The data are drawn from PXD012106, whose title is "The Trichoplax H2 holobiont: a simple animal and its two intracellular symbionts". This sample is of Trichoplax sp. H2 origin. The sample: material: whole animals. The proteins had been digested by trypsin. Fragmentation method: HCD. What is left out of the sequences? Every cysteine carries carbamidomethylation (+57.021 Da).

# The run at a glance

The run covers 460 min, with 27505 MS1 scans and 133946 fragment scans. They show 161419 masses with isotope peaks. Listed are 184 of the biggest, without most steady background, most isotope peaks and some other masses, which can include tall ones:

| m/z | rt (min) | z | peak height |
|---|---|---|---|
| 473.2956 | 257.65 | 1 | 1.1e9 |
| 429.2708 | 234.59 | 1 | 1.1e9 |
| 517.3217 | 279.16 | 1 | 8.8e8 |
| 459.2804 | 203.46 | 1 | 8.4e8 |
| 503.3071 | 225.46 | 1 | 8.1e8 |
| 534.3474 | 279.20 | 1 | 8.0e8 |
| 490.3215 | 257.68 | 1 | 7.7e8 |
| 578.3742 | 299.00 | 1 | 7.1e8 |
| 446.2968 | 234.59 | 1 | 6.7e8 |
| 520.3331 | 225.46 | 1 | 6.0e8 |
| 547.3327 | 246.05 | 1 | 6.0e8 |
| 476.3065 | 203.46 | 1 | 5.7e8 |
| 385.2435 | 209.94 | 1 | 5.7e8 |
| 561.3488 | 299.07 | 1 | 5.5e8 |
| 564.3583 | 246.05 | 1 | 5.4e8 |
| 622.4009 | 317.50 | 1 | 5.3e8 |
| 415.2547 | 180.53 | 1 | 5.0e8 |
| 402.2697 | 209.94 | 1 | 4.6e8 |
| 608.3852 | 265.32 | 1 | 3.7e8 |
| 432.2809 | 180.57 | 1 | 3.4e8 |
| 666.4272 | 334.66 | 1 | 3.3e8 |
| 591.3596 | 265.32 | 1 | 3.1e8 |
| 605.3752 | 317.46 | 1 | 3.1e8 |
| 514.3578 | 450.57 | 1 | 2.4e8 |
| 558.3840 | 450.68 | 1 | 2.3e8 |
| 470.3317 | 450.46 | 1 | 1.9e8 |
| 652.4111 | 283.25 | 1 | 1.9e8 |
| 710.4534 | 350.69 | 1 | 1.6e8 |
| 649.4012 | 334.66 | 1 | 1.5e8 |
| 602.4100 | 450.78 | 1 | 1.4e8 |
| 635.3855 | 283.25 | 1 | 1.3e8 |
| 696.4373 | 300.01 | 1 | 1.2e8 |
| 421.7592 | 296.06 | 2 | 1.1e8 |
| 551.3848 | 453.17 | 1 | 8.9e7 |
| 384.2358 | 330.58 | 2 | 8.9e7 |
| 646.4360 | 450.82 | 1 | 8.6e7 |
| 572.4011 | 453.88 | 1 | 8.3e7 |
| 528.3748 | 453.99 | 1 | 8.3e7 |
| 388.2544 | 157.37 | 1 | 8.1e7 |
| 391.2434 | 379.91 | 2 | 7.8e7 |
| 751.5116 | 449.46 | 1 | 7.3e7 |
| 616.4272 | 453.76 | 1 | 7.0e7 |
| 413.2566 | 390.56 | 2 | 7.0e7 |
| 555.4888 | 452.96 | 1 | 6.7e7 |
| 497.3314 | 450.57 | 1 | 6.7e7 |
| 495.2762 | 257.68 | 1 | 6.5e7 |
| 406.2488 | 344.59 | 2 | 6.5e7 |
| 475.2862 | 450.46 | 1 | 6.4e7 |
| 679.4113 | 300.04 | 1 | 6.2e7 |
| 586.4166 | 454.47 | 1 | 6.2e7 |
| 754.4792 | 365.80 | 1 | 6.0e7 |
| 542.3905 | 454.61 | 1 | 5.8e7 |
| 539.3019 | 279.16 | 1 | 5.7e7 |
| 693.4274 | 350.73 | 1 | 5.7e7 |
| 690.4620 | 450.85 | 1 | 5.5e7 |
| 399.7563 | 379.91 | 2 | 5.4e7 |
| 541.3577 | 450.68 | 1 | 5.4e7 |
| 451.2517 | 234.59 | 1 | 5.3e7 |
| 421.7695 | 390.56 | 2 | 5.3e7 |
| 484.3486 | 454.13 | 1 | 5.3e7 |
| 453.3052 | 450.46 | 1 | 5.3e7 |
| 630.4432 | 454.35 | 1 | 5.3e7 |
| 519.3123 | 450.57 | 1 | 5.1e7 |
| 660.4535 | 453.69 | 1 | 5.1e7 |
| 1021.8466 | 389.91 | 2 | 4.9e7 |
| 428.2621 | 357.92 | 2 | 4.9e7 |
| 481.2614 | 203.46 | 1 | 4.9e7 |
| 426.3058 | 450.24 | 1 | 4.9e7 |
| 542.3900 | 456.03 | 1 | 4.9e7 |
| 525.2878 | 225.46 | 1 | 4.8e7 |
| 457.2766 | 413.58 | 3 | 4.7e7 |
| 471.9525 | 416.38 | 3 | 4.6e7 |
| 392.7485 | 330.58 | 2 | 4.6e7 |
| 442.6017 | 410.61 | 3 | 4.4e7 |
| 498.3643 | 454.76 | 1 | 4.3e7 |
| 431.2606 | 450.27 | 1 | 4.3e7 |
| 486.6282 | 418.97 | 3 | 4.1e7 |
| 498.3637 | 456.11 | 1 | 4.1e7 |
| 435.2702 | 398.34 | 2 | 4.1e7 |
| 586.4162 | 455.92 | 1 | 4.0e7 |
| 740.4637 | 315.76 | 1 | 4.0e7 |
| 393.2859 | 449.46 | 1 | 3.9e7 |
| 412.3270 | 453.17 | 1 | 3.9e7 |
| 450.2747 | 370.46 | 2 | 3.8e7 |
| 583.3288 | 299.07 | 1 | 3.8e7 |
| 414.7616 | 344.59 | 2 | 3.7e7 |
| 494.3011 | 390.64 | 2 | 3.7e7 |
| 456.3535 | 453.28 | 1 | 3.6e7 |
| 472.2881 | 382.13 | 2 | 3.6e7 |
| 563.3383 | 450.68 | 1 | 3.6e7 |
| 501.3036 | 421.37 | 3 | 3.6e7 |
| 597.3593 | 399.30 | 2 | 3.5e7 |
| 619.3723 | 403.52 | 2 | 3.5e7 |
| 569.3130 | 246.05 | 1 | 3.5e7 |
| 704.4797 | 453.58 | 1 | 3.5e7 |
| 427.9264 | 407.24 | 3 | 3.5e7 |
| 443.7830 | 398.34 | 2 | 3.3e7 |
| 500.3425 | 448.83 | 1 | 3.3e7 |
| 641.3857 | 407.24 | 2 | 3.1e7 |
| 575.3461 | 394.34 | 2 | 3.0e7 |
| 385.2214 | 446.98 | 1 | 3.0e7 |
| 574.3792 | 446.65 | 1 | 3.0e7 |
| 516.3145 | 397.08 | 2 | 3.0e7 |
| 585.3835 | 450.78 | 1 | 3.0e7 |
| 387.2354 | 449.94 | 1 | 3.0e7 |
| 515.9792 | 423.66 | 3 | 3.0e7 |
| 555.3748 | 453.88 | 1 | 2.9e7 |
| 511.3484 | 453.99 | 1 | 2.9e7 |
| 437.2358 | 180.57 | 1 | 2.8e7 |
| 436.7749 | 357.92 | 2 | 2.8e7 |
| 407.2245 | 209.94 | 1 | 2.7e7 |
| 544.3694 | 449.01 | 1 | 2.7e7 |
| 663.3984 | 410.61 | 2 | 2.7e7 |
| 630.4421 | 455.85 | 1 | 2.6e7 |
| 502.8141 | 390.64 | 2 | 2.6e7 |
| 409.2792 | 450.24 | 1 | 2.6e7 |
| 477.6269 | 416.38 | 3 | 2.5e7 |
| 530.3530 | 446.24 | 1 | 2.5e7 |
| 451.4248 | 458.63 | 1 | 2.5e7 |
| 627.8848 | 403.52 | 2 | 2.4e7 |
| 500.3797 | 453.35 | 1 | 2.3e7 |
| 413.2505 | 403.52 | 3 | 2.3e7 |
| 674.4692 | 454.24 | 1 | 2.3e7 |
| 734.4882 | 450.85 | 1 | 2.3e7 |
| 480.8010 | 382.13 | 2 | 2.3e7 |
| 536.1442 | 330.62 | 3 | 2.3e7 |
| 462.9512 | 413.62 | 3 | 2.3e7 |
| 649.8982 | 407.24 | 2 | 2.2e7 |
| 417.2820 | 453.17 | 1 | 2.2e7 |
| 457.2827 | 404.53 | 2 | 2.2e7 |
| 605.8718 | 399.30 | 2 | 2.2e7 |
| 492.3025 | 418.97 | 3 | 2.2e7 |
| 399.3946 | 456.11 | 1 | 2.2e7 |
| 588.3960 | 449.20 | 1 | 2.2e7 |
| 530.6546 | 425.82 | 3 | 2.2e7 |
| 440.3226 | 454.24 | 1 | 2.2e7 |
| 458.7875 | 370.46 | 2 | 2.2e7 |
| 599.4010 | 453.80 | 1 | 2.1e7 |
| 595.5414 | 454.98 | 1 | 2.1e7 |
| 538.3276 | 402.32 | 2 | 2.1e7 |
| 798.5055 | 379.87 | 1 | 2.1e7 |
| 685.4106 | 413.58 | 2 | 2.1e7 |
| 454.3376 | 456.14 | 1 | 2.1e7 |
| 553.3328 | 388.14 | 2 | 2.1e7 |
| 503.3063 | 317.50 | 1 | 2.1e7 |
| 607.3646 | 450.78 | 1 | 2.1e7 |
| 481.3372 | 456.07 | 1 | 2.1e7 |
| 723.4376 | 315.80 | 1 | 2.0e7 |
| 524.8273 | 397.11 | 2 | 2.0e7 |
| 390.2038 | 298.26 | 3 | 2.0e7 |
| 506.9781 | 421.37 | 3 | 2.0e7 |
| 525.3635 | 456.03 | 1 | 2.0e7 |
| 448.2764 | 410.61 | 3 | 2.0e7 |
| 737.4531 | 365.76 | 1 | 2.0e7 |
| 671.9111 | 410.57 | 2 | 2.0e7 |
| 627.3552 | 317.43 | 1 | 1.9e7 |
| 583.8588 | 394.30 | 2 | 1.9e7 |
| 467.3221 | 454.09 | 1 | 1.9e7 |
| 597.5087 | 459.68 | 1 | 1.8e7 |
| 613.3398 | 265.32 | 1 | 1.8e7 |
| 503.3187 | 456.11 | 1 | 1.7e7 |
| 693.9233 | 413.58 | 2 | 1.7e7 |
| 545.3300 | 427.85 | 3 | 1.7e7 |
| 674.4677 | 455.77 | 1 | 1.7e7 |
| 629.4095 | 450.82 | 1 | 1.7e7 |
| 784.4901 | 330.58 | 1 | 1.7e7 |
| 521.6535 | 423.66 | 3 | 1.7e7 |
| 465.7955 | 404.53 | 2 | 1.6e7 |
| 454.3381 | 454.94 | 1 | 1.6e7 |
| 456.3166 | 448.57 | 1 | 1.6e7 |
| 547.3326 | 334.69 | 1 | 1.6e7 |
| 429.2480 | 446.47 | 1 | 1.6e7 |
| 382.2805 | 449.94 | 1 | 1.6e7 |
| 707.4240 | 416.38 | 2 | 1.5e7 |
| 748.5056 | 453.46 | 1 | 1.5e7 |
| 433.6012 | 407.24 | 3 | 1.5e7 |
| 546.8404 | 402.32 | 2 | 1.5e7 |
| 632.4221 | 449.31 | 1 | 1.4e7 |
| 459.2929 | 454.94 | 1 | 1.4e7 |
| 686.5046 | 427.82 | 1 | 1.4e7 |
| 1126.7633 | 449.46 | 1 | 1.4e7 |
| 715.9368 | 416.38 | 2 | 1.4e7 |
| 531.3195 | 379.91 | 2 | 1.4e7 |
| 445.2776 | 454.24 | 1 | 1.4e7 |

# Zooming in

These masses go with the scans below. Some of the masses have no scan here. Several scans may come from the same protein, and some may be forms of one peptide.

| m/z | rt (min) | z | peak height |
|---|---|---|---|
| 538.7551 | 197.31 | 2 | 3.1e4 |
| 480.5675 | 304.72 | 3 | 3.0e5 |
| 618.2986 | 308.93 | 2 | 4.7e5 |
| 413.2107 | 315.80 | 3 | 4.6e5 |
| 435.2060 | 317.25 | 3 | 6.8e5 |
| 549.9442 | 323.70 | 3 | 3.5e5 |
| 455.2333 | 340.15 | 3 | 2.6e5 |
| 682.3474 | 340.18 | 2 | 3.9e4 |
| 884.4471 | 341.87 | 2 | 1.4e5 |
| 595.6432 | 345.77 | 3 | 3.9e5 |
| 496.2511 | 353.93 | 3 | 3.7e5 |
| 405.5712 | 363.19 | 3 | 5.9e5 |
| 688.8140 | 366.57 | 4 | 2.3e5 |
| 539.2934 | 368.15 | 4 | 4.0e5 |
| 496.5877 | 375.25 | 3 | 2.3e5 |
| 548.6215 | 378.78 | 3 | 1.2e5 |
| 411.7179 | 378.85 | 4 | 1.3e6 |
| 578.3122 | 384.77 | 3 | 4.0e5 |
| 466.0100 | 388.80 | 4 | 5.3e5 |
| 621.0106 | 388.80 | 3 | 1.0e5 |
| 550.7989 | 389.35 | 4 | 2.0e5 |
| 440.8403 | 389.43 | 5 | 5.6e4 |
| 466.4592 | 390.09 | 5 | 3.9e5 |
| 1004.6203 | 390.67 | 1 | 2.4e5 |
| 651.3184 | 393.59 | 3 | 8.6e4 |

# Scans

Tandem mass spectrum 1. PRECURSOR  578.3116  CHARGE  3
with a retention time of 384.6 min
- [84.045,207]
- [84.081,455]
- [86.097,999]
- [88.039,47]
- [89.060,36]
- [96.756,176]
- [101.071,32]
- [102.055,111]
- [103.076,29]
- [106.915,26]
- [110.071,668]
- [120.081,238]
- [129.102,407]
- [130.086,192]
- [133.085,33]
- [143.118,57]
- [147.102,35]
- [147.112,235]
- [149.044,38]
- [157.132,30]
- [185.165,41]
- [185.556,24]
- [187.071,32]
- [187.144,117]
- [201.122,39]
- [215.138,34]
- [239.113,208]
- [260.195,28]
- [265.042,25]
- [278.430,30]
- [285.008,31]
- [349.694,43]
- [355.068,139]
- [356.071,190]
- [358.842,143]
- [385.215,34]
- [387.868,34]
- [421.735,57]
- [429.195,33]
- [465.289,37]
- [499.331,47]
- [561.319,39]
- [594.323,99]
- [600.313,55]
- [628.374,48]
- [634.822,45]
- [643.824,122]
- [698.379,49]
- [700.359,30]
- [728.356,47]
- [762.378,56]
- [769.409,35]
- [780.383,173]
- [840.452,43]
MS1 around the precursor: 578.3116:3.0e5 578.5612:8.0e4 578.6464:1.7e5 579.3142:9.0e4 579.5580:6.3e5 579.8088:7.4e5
Match: HTLLEADIAAHTEALK - secure
Explained peaks:
E-H2O immonium: 84.045
K-NH3 immonium: 84.081
L/I immonium: 86.097
D immonium: 88.039
E immonium: 102.055
H immonium: 110.071
y1-H2O: 129.102
y1-NH3: 130.086
y1: 147.112
int AD: 187.071
int TL-CO: 187.144
int TL: 215.138
b2: 239.113
y2: 260.195
y6^2+: 349.694
y7^2+: 385.215
int LEAD: 429.195
y5: 561.319
b5: 594.323
y12^2+: 634.822
y6: 698.379
b14-H2O^2+: 728.356
b7-H2O: 762.378
y7: 769.409
b7: 780.383
y8: 840.452

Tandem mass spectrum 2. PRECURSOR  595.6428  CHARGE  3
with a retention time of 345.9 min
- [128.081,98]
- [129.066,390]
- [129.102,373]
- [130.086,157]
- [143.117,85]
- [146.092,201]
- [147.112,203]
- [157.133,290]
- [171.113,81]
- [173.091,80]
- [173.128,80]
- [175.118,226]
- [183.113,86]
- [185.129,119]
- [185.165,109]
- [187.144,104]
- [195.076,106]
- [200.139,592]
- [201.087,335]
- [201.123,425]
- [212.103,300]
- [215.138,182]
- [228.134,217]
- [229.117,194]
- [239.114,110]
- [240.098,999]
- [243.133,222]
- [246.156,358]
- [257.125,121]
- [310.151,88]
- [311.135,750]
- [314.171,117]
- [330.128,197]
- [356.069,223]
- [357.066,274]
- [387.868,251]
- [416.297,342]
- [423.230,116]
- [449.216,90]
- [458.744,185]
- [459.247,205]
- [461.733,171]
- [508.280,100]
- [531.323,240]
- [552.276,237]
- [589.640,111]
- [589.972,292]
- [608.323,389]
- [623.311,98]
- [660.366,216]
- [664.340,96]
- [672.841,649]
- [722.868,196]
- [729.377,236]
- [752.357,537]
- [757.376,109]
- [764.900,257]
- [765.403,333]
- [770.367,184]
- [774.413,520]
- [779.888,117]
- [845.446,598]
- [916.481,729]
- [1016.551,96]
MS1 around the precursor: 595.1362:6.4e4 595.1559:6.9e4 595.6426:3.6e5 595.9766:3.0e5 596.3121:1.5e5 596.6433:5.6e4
Match: QQALEAEVAANEDRIK - secure
Explained peaks:
y1-H2O: 129.102
y1-NH3: 130.086
int VA-CO: 143.117
y1: 147.112
int AL-CO: 157.133
int VA: 171.113
int EA-CO: 173.091
int AL: 185.129
y3-NH3^2+: 200.139
int EA: 201.087
int EV-CO: 201.123
int LE-CO: 215.138
int EV: 229.117
b2-H2O: 239.114
b2-NH3: 240.098
int LE: 243.133
b2: 257.125
b3-H2O: 310.151
b3-NH3: 311.135
int ALE: 314.171
int EAE: 330.128
y3: 416.297
y7^2+: 423.230
y8^2+: 458.744
y8^2+ 13C: 459.247
y9^2+: 508.280
y4: 531.323
b5-H2O: 552.276
precursor-H2O^3+: 589.640
precursor-NH3^3+: 589.972
y11^2+: 608.323
b6-H2O: 623.311
y5: 660.366
y12^2+: 672.841
y13^2+: 729.377
b7-H2O: 752.357
y6-NH3: 757.376
y14^2+: 764.900
y14^2+ 13C: 765.403
b7: 770.367
y6: 774.413
y7: 845.446
y8: 916.481

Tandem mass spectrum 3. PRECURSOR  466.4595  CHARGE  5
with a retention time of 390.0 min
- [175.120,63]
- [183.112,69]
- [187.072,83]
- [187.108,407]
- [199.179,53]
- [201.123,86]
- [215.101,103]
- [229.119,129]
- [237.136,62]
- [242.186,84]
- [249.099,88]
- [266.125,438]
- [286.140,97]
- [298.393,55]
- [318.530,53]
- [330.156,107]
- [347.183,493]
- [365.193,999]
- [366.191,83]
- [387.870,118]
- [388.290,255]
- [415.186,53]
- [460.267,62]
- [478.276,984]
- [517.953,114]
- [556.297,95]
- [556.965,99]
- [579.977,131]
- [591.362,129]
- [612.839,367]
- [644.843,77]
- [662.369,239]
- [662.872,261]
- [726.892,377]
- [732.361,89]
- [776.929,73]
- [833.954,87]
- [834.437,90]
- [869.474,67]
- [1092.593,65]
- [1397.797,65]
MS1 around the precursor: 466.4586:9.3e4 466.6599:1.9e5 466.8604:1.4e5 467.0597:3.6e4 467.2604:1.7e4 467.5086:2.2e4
Match: HQVLLADVEVHAERVEDLKK - secure
Explained peaks:
int AD: 187.072
int DV-CO: 187.108
int VE-CO: 201.123
int DV: 215.101
int VE: 229.119
int VH: 237.136
int LK: 242.186
b2-NH3: 249.099
b2: 266.125
int ADV: 286.140
b3-H2O: 347.183
b3: 365.193
y3: 388.290
int ADVE: 415.186
b4-H2O: 460.267
b4: 478.276
y13^3+: 517.953
y14^3+: 556.297
y15^3+: 579.977
b5: 591.362
y10^2+: 612.839
y11^2+: 662.369
y11^2+ 13C: 662.872
y12^2+: 726.892

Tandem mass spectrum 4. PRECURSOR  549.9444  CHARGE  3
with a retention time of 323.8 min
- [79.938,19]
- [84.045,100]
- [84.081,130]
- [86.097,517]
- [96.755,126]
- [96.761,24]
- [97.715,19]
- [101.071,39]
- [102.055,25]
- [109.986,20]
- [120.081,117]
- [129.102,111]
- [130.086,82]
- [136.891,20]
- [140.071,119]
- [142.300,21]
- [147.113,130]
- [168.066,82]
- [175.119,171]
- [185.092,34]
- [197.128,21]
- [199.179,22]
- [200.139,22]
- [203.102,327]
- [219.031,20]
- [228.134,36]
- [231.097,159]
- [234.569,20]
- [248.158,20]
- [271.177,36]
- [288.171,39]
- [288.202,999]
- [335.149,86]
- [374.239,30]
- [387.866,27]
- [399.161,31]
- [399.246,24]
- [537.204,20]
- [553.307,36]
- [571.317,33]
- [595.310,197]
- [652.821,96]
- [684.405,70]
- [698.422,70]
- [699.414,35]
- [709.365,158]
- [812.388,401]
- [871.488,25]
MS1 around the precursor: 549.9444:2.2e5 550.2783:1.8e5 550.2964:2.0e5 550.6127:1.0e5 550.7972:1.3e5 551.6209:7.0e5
Match: TEIDSRDESLQNLK - probable
Explained peaks:
E-H2O immonium: 84.045
K-NH3 immonium: 84.081
L/I immonium: 86.097
Q immonium: 101.071
E immonium: 102.055
y1-H2O: 129.102
y1-NH3: 130.086
y1: 147.113
a2: 203.102
b2: 231.097
y3: 374.239
y10^2+: 595.310
y11^2+: 652.821
y6-H2O: 684.405
y12^2+: 709.365

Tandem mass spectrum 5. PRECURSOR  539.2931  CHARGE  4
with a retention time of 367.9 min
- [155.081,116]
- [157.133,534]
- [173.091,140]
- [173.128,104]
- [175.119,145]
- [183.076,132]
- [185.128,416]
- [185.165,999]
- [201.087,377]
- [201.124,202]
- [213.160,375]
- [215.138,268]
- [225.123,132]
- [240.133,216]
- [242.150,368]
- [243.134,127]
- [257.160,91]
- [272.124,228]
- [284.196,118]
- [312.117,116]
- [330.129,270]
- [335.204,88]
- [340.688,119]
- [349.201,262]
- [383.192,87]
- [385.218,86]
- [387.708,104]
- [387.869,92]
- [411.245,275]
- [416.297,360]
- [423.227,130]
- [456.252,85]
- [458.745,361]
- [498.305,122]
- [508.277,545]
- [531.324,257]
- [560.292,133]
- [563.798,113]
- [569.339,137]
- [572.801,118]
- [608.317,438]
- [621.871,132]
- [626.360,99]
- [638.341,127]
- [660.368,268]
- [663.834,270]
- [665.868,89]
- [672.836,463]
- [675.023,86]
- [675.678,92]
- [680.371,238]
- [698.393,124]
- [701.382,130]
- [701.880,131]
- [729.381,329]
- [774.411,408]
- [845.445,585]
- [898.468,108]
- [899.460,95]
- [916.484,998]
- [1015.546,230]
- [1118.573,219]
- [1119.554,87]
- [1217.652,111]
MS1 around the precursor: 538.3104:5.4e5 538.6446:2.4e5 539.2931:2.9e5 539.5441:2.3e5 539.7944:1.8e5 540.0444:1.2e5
Against scan 2, this peptide measures about 369.24 Da heavier. Shared peaks include that scan's y7, y7^2+, y8, y8^2+, y9^2+, y11^2+, y12^2+ and y13^2+. Moved by the same mass: that scan's b2 to 626.360 (b5 here).
Match: LQKQQALEAEVAANEDRIK - secure
Explained peaks:
int AL-CO: 157.133
int EA-CO: 173.091
int EA-H2O: 183.076
int AL: 185.128
int EA: 201.087
int LE-CO: 215.138
b2-NH3: 225.123
b2: 242.150
int LE: 243.134
y4-H2O^2+: 257.160
int EAE-H2O: 312.117
int EAE: 330.129
b6-NH3^2+: 340.688
b6^2+: 349.201
int QKQ: 385.218
y6^2+: 387.708
y3: 416.297
y7^2+: 423.227
int KQQA: 456.252
y8^2+: 458.745
b4: 498.305
y9^2+: 508.277
y4: 531.324
y10-H2O^2+: 563.798
y10^2+: 572.801
y11^2+: 608.317
b5: 626.360
y17^3+: 638.341
y5: 660.368
y12-H2O^2+: 663.834
y12^2+: 672.836
b6-NH3: 680.371
y13^2+: 729.381
y6: 774.411
y7: 845.445
y8-H2O: 898.468
y8-NH3: 899.460
y8: 916.484
y9: 1015.546

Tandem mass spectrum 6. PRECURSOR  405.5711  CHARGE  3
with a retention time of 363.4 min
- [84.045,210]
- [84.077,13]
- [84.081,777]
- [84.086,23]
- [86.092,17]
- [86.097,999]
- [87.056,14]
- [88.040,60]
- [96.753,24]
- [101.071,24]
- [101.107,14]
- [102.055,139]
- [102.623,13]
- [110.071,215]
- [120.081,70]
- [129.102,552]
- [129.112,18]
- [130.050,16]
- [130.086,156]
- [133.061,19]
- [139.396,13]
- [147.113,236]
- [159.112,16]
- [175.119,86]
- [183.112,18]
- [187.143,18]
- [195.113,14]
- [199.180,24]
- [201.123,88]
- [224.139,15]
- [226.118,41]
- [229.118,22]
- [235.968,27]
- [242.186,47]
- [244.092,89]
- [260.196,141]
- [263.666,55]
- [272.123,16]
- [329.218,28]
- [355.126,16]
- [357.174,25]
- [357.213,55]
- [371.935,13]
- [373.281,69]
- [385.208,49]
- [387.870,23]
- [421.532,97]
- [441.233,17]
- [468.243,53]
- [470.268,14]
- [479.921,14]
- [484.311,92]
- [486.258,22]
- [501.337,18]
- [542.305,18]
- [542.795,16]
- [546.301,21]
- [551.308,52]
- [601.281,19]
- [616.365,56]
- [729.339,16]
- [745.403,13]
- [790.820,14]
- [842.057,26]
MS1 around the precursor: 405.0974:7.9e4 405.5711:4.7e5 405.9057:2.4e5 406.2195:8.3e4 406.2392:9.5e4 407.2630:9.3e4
Match: IKDLEDQLLK - secure
Explained peaks:
E-H2O immonium: 84.045
K-NH3 immonium: 84.081
L/I immonium: 86.097
D immonium: 88.040
Q immonium: 101.071
K immonium: 101.107
E immonium: 102.055
y1-H2O: 129.102
y1-NH3: 130.086
y1: 147.113
y3^2+: 187.143
b2: 242.186
y2: 260.196
a3: 329.218
int DQL: 357.174
b3: 357.213
y3: 373.281
y4-NH3: 484.311
int KDLE: 486.258
y4: 501.337
y9-H2O^2+: 542.305
y9-NH3^2+: 542.795
y9^2+: 551.308
y5: 616.365
y6: 745.403

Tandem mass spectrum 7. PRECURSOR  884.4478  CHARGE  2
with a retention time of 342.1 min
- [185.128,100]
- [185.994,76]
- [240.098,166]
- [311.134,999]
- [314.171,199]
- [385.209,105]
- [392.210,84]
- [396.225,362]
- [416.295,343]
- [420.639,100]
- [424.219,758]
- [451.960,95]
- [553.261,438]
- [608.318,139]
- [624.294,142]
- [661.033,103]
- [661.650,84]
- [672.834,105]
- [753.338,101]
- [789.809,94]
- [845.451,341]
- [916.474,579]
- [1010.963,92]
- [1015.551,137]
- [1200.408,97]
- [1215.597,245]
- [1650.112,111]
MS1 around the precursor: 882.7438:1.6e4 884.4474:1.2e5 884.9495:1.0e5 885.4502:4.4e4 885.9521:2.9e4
Compared with scan 2, the neutral mass is about 17.03 Da lighter. The peaks in common include that scan's y3, y7, y8, y11^2+ and y12^2+. Shifted by that mass: scan 2's b2 to 240.098, b7 to 753.338.
Match: [-17.0265]-QQALEAEVAANEDRIK - secure
Explained peaks:
int AL: 185.128
b2: 240.098
b3: 311.134
int ALE: 314.171
int ALEA: 385.209
a4: 396.225
y3: 416.295
b4: 424.219
b5: 553.261
y11^2+: 608.318
b6: 624.294
y12^2+: 672.834
b7: 753.338
y7: 845.451
y8: 916.474
y9: 1015.551

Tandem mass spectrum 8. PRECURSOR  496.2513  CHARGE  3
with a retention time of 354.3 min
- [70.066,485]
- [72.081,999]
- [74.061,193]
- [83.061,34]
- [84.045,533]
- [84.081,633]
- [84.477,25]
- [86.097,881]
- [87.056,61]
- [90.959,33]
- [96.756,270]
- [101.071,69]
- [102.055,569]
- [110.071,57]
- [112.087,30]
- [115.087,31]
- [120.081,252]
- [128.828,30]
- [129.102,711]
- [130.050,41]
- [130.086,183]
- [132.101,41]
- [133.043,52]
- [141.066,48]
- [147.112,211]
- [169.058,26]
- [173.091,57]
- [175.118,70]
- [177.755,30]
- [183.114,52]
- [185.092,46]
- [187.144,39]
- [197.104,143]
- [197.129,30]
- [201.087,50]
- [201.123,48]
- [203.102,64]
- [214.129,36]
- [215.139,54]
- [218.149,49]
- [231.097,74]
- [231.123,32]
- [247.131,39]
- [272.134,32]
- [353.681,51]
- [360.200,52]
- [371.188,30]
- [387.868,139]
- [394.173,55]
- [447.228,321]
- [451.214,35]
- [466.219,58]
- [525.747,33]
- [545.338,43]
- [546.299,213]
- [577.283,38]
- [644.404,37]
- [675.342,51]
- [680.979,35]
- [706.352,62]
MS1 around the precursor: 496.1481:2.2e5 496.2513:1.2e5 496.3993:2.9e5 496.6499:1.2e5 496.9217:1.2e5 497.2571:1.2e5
Match: KHQAFEAEVSANR - probable
Explained peaks:
V immonium: 72.081
E-H2O immonium: 84.045
K-NH3 immonium: 84.081
N immonium: 87.056
Q immonium: 101.071
E immonium: 102.055
H immonium: 110.071
R-NH3 immonium: 112.087
F immonium: 120.081
y1: 175.118
y2-NH3: 272.134
y3: 360.200
b6^2+: 371.188
y4: 447.228
y5: 546.299
y6: 675.342

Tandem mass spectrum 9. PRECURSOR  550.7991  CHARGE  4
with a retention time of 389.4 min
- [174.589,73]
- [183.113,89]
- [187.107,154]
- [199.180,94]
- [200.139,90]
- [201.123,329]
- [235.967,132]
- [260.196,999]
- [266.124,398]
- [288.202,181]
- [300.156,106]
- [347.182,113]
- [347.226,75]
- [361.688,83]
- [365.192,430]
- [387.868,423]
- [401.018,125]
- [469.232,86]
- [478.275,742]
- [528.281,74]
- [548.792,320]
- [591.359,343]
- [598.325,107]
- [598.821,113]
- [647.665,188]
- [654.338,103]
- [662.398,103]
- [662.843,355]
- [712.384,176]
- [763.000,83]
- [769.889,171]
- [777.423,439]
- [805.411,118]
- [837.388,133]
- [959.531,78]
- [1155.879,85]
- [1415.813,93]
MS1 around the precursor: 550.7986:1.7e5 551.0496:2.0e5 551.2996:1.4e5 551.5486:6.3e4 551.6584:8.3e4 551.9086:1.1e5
Against scan 3, the neutral mass is about 128.09 Da lighter. The peaks in common include that scan's b2, b3, b4 and b5. Shifted by that mass, divided by the ion's charge: scan 3's y3 to 260.196 (y2 here), y10^2+ to 548.792 (y9^2+ here), y11^2+ to 598.325 (y10^2+ here), y12^2+ to 662.843 (y11^2+ here).
Match: HQVLLADVEVHAERVEDLK - secure
Explained peaks:
b3-NH3^2+: 174.589
y2: 260.196
b2: 266.124
int LAD: 300.156
b3-H2O: 347.182
b3: 365.192
b4: 478.275
y9^2+: 548.792
b5: 591.359
y10^2+: 598.325
y10^2+ 13C: 598.821
b17^3+: 647.665
y11-NH3^2+: 654.338
b6: 662.398
y11^2+: 662.843
y12^2+: 712.384
y13^2+: 769.889
b7: 777.423
y14^2+: 805.411

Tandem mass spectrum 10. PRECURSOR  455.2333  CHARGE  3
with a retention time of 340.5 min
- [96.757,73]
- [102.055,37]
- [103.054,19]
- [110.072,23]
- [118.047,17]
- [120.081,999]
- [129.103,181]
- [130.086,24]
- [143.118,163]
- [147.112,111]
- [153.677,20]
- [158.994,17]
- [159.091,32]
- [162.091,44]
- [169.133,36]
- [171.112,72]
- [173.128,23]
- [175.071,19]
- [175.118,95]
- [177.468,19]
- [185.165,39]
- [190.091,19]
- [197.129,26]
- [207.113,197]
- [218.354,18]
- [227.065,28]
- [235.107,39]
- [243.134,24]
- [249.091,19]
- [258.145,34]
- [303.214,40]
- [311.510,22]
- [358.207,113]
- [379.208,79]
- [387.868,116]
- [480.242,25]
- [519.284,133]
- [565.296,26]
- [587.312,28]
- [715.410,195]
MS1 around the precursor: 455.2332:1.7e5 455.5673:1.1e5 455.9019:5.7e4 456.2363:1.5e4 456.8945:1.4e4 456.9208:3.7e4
Match: FSGLEDPVSERK - secure
Explained peaks:
E immonium: 102.055
F immonium: 120.081
y1-H2O: 129.103
y1-NH3: 130.086
int GL-CO: 143.118
y1: 147.112
int PV-CO: 169.133
int GL: 171.112
int PV: 197.129
a2: 207.113
b2: 235.107
int LE: 243.134
int SGL: 258.145
y2: 303.214
y6^2+: 358.207
y8^2+: 480.242
y4: 519.284
y10^2+: 565.296
y6: 715.410

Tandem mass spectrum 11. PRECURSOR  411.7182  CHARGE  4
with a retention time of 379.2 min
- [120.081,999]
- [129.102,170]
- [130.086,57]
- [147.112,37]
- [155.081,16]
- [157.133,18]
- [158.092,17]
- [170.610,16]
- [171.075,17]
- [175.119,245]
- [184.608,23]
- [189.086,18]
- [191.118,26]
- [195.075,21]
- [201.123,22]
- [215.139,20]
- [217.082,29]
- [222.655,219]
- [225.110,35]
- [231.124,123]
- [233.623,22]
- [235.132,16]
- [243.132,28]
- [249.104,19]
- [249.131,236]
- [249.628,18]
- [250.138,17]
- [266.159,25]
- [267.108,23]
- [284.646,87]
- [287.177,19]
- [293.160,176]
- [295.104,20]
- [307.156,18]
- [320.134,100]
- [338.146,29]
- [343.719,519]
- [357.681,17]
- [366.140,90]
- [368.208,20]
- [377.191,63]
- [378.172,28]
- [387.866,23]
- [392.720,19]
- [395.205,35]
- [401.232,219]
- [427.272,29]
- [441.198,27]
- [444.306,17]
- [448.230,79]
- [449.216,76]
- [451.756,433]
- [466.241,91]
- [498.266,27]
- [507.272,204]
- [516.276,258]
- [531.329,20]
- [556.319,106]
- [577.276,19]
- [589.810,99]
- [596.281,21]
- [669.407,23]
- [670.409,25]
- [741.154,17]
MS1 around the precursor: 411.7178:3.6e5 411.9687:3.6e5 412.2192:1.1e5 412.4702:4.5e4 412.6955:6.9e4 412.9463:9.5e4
Match: KHEAFETDLEIRR - secure
Explained peaks:
F immonium: 120.081
y1-NH3: 158.092
y1: 175.119
int TD-CO: 189.086
int LE-CO: 215.139
int TD: 217.082
y3^2+: 222.655
b4-NH3^2+: 225.110
b4^2+: 233.623
int LE: 243.132
b2-NH3: 249.131
b2: 266.159
int HE: 267.108
y4^2+: 287.177
b5^2+: 307.156
int HEA-H2O: 320.134
int HEA: 338.146
y5^2+: 343.719
b3-H2O: 377.191
b3-NH3: 378.172
y6-NH3^2+: 392.720
b3: 395.205
y6^2+: 401.232
y3-NH3: 427.272
y3: 444.306
b4-H2O: 448.230
b4-NH3: 449.216
y7^2+: 451.756
b4: 466.241
y8-H2O^2+: 507.272
y8^2+: 516.276
y4-NH3: 556.319
y9^2+: 589.810
b5-NH3: 596.281
y5-NH3: 669.407

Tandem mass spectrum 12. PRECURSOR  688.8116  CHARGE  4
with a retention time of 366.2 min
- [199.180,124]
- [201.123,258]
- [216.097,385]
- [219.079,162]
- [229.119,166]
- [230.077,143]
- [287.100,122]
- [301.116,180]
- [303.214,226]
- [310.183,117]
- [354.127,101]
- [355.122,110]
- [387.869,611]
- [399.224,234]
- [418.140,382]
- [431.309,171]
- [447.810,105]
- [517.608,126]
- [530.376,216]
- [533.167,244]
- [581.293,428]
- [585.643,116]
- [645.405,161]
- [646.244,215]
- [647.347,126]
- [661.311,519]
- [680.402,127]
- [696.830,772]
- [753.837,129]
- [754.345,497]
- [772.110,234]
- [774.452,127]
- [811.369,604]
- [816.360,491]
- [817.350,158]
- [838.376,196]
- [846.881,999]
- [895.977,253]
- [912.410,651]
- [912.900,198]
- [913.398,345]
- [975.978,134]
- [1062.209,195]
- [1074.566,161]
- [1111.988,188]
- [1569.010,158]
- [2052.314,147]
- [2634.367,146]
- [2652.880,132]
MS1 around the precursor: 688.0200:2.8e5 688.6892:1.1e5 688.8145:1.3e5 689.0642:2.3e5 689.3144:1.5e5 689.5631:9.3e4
Match: AVIDMGNDLMANDACSGNEEDVKKR - secure
Explained peaks:
int ID-CO: 201.123
int ID: 229.119
int ND: 230.077
int GND: 287.100
int AND: 301.116
y2: 303.214
y10^3+: 387.869
b4: 399.224
int DMGN: 418.140
y3: 431.309
y4: 530.376
y10^2+: 581.293
y5: 645.405
y11^2+: 661.311
y12^2+: 696.830
y13^2+: 754.345
y6: 774.452
y14^2+: 811.369
b8: 816.360
y15-NH3^2+: 838.376
y15^2+: 846.881
y16^2+: 912.410
y9: 1074.566
y20^2+: 1111.988

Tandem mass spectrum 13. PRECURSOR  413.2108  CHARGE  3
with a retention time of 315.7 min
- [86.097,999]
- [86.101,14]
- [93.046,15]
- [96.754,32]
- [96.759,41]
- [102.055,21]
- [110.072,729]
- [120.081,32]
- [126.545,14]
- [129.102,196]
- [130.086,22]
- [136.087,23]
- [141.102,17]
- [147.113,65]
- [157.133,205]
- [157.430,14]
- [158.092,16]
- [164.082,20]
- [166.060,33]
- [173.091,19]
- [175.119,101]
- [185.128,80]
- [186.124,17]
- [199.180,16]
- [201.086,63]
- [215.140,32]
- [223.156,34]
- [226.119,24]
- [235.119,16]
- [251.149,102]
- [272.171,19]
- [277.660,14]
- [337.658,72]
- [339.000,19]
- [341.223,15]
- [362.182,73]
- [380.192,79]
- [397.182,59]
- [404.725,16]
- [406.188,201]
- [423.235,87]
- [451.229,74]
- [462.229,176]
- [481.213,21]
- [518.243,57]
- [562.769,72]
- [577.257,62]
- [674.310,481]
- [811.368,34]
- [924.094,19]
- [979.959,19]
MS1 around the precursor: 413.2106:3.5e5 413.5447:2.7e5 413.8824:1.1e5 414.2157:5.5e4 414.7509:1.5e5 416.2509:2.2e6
Match: LAEIHPDSAER - secure
Explained peaks:
L/I immonium: 86.097
E immonium: 102.055
H immonium: 110.072
a2: 157.133
y1-NH3: 158.092
int AE-CO: 173.091
y1: 175.119
b2: 185.128
int AE: 201.086
int IH-CO: 223.156
int HP: 235.119
int IH: 251.149
y6^2+: 337.658
int EIH-H2O: 362.182
int EIH: 380.192
y7-H2O^2+: 397.182
y7^2+: 406.188
int AEIH: 451.229
y4: 462.229
y9-H2O^2+: 518.243
y10^2+: 562.769
y5: 577.257
y6: 674.310
y7: 811.368

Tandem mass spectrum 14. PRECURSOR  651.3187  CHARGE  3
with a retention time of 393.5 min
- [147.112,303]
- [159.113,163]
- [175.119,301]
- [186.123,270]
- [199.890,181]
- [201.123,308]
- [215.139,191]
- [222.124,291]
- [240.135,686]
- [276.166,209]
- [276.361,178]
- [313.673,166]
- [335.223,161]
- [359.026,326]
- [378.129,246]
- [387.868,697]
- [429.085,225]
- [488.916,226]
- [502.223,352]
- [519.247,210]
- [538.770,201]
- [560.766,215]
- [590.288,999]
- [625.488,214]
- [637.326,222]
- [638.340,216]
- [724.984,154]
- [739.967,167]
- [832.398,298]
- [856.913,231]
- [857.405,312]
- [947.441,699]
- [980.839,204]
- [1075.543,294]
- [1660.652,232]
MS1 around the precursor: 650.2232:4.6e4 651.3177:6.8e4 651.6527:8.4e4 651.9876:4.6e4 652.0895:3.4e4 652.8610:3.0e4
Match: [-17.0265]-QKFDDFLKDLEANETR - secure
Explained peaks:
y1: 175.119
b2-H2O: 222.124
b2: 240.135
y2: 276.166
int FDD: 378.129
b4: 502.223
y4: 519.247
b9^2+: 560.766
y5: 590.288
y14^2+: 856.913
y8: 947.441
y9: 1075.543

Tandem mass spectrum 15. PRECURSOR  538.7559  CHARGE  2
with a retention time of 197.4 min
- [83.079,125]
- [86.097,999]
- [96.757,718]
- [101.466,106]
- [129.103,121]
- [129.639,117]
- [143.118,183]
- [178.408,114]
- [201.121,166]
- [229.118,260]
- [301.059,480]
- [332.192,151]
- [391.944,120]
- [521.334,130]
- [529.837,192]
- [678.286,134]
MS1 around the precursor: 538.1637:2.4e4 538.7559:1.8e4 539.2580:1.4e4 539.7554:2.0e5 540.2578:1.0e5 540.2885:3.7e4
Match: IDAVCADGQK - probable
Explained peaks:
L/I immonium: 86.097
y1-H2O: 129.103
a2: 201.121
b2: 229.118
y3: 332.192
y6: 678.286

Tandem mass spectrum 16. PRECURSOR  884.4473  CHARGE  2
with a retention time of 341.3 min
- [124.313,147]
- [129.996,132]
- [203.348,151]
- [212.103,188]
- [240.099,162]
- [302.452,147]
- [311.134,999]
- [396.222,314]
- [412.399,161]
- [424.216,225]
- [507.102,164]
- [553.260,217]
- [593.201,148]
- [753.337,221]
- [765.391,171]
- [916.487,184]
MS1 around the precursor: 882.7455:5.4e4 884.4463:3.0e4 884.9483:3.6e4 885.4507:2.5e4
The same precursor as scan 7. Recurring here: scan 7's b2, b3, b4, b5, b7 and y8.
Match: [-17.0265]-QQALEAEVAANEDRIK - probable
Explained peaks:
a2: 212.103
b2: 240.099
b3: 311.134
a4: 396.222
b4: 424.216
b5: 553.260
b7: 753.337
y8: 916.487

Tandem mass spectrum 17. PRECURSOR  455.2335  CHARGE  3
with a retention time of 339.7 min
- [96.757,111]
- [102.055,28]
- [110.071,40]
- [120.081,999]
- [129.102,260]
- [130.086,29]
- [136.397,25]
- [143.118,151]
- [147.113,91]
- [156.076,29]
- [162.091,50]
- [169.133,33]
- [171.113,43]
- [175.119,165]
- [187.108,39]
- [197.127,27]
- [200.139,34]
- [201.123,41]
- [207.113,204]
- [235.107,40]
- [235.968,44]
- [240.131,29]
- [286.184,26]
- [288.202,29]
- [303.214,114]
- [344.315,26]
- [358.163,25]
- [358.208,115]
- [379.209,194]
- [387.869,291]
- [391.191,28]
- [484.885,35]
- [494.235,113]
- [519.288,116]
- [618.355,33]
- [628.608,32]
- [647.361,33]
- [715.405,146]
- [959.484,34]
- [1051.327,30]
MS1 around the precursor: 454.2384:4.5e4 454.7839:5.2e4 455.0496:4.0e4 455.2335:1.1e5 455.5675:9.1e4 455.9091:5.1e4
Same precursor as scan 10. Recurring here: scan 10's b2, y1, y2, y4, y6 and y6^2+.
Match: FSGLEDPVSERK - secure
Explained peaks:
E immonium: 102.055
F immonium: 120.081
y1-H2O: 129.102
y1-NH3: 130.086
int GL-CO: 143.118
y1: 147.113
int PV-CO: 169.133
int GL: 171.113
int VS: 187.108
int PV: 197.127
a2: 207.113
b2: 235.107
y2-NH3: 286.184
y2: 303.214
int LED: 358.163
y6^2+: 358.208
y4: 519.288
y5: 618.355
y6: 715.405
y8: 959.484

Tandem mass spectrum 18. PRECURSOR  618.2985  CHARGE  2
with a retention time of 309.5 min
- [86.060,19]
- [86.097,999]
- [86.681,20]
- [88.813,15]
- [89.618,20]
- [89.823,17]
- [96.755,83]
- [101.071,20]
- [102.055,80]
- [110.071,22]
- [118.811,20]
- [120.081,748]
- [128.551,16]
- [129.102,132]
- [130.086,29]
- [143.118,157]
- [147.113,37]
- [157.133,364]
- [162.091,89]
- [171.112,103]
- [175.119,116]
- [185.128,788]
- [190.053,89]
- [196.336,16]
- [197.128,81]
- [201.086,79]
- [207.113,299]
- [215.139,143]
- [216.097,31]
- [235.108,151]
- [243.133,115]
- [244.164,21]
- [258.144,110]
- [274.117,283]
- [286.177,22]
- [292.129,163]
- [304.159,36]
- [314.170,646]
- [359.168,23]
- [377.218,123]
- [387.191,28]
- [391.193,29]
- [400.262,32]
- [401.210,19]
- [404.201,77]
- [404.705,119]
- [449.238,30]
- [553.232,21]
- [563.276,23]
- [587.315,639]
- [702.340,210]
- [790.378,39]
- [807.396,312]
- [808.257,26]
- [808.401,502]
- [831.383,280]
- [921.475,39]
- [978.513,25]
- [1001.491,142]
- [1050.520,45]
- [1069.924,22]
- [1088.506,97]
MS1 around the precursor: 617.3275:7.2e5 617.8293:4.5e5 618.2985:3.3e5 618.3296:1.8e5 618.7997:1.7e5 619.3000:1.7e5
Compared with scan 10, the neutral mass is about 128.10 Da lighter. Shared peaks include that scan's b2. Shifted by that mass: scan 10's y2 to 175.119 (y1 here), y4 to 391.193 (y3 here), y6 to 587.315 (y5 here).
Match: FSGLEDPVSER - secure
Explained peaks:
L/I immonium: 86.097
E immonium: 102.055
F immonium: 120.081
int GL-CO: 143.118
int GL: 171.112
y1: 175.119
int PV: 197.128
a2: 207.113
int LE-CO: 215.139
b2: 235.108
int LE: 243.133
int SGL: 258.144
b3-H2O: 274.117
b3: 292.129
y2: 304.159
y3: 391.193
y5: 587.315
y6: 702.340
y7: 831.383
y9: 1001.491
Probably mixed in: IAEIPFNSTNK, 2+, precursor 617.33. Ions: y1 147.113, b2 185.128, b3 314.170, y4 449.238, y5 563.276, y7 807.396

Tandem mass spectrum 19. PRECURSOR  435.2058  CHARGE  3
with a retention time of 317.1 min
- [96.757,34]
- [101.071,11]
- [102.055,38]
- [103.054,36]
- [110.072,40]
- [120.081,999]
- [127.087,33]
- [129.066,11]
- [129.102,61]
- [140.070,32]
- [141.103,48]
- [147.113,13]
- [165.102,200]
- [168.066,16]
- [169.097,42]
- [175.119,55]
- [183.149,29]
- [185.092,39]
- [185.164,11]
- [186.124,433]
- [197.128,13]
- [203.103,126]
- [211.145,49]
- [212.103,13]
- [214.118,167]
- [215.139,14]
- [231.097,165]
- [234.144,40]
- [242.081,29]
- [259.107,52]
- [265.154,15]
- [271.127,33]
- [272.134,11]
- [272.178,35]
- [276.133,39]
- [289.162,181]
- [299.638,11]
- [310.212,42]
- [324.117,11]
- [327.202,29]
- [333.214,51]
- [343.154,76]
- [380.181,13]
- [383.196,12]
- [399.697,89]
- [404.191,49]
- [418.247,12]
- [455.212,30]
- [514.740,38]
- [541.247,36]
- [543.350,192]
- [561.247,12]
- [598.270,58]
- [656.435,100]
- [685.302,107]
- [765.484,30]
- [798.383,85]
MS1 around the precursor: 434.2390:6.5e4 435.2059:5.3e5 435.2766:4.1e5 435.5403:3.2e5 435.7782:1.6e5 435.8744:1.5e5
Match: FQTELSGHDNR - secure
Explained peaks:
Q immonium: 101.071
E immonium: 102.055
H immonium: 110.072
F immonium: 120.081
y1: 175.119
int TE-CO: 203.103
int TE: 231.097
b2-NH3: 259.107
y4^2+: 271.127
y2-NH3: 272.134
b2: 276.133
y2: 289.162
y5^2+: 299.638
y6^2+: 343.154
y7^2+: 399.697
y3: 404.191
y8-H2O^2+: 455.212
y9^2+: 514.740
y4: 541.247
y5: 598.270
y6: 685.302
y7: 798.383
Probably mixed in: NVIPLVSK, 2+, precursor 435.28. Ions: y1 147.113, b2 214.118, y2 234.144, b3 327.202, y3 333.214, y5 543.350, y6 656.435

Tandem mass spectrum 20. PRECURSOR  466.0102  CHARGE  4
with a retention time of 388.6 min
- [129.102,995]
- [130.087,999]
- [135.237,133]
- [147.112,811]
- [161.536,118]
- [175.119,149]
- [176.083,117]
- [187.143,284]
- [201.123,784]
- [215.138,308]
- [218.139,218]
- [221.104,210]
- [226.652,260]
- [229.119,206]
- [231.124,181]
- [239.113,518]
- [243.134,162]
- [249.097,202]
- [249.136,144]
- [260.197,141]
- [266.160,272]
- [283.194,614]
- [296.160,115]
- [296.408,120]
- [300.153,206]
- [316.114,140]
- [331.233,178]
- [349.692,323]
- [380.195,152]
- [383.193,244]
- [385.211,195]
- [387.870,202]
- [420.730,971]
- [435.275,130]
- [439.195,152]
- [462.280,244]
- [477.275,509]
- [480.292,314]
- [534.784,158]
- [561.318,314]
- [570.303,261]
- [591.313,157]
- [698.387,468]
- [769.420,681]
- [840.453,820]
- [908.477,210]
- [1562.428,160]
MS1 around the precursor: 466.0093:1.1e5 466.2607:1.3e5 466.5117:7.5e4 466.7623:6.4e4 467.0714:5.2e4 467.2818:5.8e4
Relative to scan 1, the neutral mass is about 128.10 Da heavier. The peaks in common include that scan's y1, y2, y5, y6, y6^2+, y7, y7^2+ and y8. Moved by the same mass: scan 1's b7 to 908.477 (b8 here).
Match: KHTLLEADIAAHTEALK - secure
Explained peaks:
y1-H2O: 129.102
y1-NH3: 130.087
y1: 147.112
int TL-CO: 187.143
int DI-CO: 201.123
int TL: 215.138
int HT-H2O: 221.104
int DI: 229.119
int HT: 239.113
int LE: 243.134
b2-NH3: 249.136
y2: 260.197
b2: 266.160
int ADI: 300.153
int EAD: 316.114
y3: 331.233
y6^2+: 349.692
y7^2+: 385.211
y8^2+: 420.730
int AHTE: 439.195
b4-H2O: 462.280
y9^2+: 477.275
b4: 480.292
y10^2+: 534.784
y5: 561.318
y11^2+: 570.303
y6: 698.387
y7: 769.420
y8: 840.453
b8: 908.477

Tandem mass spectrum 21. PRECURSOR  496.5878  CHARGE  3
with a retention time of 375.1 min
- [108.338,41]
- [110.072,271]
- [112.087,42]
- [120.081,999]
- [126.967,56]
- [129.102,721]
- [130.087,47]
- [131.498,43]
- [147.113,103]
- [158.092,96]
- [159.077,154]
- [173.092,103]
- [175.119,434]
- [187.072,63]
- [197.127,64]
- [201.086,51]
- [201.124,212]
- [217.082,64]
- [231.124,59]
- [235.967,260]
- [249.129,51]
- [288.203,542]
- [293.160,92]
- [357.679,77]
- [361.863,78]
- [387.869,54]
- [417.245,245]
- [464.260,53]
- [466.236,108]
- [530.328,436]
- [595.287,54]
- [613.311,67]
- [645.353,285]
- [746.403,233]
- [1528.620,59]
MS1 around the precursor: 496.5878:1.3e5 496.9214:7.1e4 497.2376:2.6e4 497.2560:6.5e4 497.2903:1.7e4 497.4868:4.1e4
Against scan 11, the neutral mass is about 156.10 Da lighter. The peaks in common include scan 11's b4 and y1. Shifted by that mass: scan 11's y3 to 288.203 (y2 here).
Match: KHEAFETDLEIR - secure
Explained peaks:
H immonium: 110.072
R-NH3 immonium: 112.087
F immonium: 120.081
y1-NH3: 158.092
int EA-CO: 173.092
y1: 175.119
int EA: 201.086
int TD: 217.082
y2: 288.203
y3: 417.245
b4: 466.236
y4: 530.328
b5: 613.311
y5: 645.353
y6: 746.403

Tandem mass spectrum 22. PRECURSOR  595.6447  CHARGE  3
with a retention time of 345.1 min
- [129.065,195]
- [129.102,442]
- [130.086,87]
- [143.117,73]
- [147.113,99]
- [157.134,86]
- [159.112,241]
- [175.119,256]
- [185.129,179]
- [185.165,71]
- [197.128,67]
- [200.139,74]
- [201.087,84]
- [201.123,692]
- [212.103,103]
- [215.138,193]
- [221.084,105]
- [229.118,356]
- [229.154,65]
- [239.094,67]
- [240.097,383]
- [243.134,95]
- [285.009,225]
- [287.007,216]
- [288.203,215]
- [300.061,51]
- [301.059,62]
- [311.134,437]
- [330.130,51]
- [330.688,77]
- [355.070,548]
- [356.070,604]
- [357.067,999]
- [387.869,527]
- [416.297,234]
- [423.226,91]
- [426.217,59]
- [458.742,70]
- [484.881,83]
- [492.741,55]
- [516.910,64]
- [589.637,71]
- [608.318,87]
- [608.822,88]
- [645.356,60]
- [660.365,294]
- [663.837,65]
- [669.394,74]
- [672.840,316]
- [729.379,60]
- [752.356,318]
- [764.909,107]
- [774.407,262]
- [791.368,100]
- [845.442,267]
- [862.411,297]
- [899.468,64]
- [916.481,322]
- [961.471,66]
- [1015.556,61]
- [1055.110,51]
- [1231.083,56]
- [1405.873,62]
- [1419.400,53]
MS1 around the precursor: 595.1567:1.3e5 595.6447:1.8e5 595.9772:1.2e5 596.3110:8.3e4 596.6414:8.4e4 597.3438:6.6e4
The same precursor as scan 2. Shared peaks include scan 2's y7, y7^2+, y8, y8^2+, y11^2+, y12^2+, y13^2+ and y14^2+.
Match: QQALEAEVAANEDRIK - secure
Explained peaks:
y1-H2O: 129.102
y1-NH3: 130.086
y1: 147.113
y3-NH3^2+: 200.139
b2-NH3: 240.097
b3-NH3: 311.134
int EAE: 330.130
y5^2+: 330.688
y3: 416.297
y7^2+: 423.226
y8^2+: 458.742
precursor-H2O^3+: 589.637
y11^2+: 608.318
y11^2+ 13C: 608.822
y5: 660.365
y12-H2O^2+: 663.837
y12^2+: 672.840
y13^2+: 729.379
b7-H2O: 752.356
y14^2+: 764.909
y6: 774.407
y7: 845.442
y8-NH3: 899.468
y8: 916.481
y9: 1015.556

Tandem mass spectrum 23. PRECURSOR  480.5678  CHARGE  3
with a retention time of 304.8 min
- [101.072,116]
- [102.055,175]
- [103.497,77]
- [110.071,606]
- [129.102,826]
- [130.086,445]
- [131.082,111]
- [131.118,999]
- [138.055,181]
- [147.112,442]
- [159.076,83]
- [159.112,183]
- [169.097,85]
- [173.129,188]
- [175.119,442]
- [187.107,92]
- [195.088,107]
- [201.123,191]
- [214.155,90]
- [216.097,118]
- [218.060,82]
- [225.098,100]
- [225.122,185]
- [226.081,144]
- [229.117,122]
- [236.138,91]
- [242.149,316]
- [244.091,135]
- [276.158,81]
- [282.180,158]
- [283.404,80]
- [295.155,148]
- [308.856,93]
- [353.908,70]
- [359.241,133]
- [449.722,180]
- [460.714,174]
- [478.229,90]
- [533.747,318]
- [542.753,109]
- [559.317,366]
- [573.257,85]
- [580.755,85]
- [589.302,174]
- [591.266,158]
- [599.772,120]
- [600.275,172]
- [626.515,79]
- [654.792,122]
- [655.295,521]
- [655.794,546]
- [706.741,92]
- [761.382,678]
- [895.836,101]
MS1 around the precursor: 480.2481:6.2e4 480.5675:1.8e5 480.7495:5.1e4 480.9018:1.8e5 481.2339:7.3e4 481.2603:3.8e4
Match: LQNEGHSDAEAIR - secure
Explained peaks:
Q immonium: 101.072
E immonium: 102.055
H immonium: 110.071
y1: 175.119
a2: 214.155
b2-NH3: 225.122
b2: 242.149
y3: 359.241
y8^2+: 449.722
y9^2+: 478.229
y10-H2O^2+: 533.747
y10^2+: 542.753
y5: 559.317
y11-NH3^2+: 591.266
y11^2+: 599.772
y11^2+ 13C: 600.275
y12-H2O^2+: 654.792
y12-NH3^2+: 655.295
y12-NH3^2+ 13C: 655.794
y7: 761.382

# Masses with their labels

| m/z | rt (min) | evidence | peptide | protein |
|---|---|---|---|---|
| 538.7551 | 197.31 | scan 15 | IDAVCADGQK | SH3 domain-containing protein (B3S6I6) |
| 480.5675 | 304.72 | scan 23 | LQNEGHSDAEAIR | SH3 domain-containing protein (B3S6I6) |
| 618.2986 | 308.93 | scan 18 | FSGLEDPVSER | SH3 domain-containing protein (B3S6I6) |
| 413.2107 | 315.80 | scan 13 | LAEIHPDSAER | SH3 domain-containing protein (B3S6I6) |
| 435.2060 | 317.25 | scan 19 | FQTELSGHDNR | SH3 domain-containing protein (B3S6I6) |
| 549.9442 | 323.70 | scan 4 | TEIDSRDESLQNLK | SH3 domain-containing protein (B3S6I6) |
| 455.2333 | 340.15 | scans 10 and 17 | FSGLEDPVSERK | SH3 domain-containing protein (B3S6I6) |
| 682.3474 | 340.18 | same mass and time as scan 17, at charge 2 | FSGLEDPVSERK | SH3 domain-containing protein (B3S6I6) |
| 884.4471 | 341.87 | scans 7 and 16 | [-17.0265]-QQALEAEVAANEDRIK | SH3 domain-containing protein (B3S6I6) |
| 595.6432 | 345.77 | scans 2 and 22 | QQALEAEVAANEDRIK | SH3 domain-containing protein (B3S6I6) |
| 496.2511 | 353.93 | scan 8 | KHQAFEAEVSANR | SH3 domain-containing protein (B3S6I6) |
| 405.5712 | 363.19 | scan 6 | IKDLEDQLLK | SH3 domain-containing protein (B3S6I6) |
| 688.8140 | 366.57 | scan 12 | AVIDMGNDLMANDACSGNEEDVKKR | SH3 domain-containing protein (B3S6I6) |
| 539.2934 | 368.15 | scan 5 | LQKQQALEAEVAANEDRIK | SH3 domain-containing protein (B3S6I6) |
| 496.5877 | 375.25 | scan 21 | KHEAFETDLEIR | SH3 domain-containing protein (B3S6I6) |
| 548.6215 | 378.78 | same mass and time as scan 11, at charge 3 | KHEAFETDLEIRR | SH3 domain-containing protein (B3S6I6) |
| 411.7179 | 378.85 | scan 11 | KHEAFETDLEIRR | SH3 domain-containing protein (B3S6I6) |
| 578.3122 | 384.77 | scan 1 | HTLLEADIAAHTEALK | SH3 domain-containing protein (B3S6I6) |
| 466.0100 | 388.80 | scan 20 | KHTLLEADIAAHTEALK | SH3 domain-containing protein (B3S6I6) |
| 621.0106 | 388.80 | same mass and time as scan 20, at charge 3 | KHTLLEADIAAHTEALK | SH3 domain-containing protein (B3S6I6) |
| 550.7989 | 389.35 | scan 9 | HQVLLADVEVHAERVEDLK | SH3 domain-containing protein (B3S6I6) |
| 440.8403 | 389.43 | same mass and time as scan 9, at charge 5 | HQVLLADVEVHAERVEDLK | SH3 domain-containing protein (B3S6I6) |
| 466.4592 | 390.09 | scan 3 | HQVLLADVEVHAERVEDLKK | SH3 domain-containing protein (B3S6I6) |
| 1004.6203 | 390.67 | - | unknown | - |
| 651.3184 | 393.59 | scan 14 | [-17.0265]-QKFDDFLKDLEANETR | SH3 domain-containing protein (B3S6I6) |

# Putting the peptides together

- Scans 1, 2, 3, 4, 5, 6, 7, 8, 9, 10, 11, 12, 13, 14, 15, 16, 17, 18, 19, 20, 21, 22 and 23: 19 peptides of SH3 domain-containing protein (TRIADDRAFT_59818, B3S6I6, Trichoplax adhaerens). These scans cover residues 623-635, 729-745, 776-787, 850-859, 1115-1130, 1141-1153, 1247-1257, 1334-1347, 1535-1588, 1646-1665, 1755-1765 and 1857-1869 of its 2413 residues.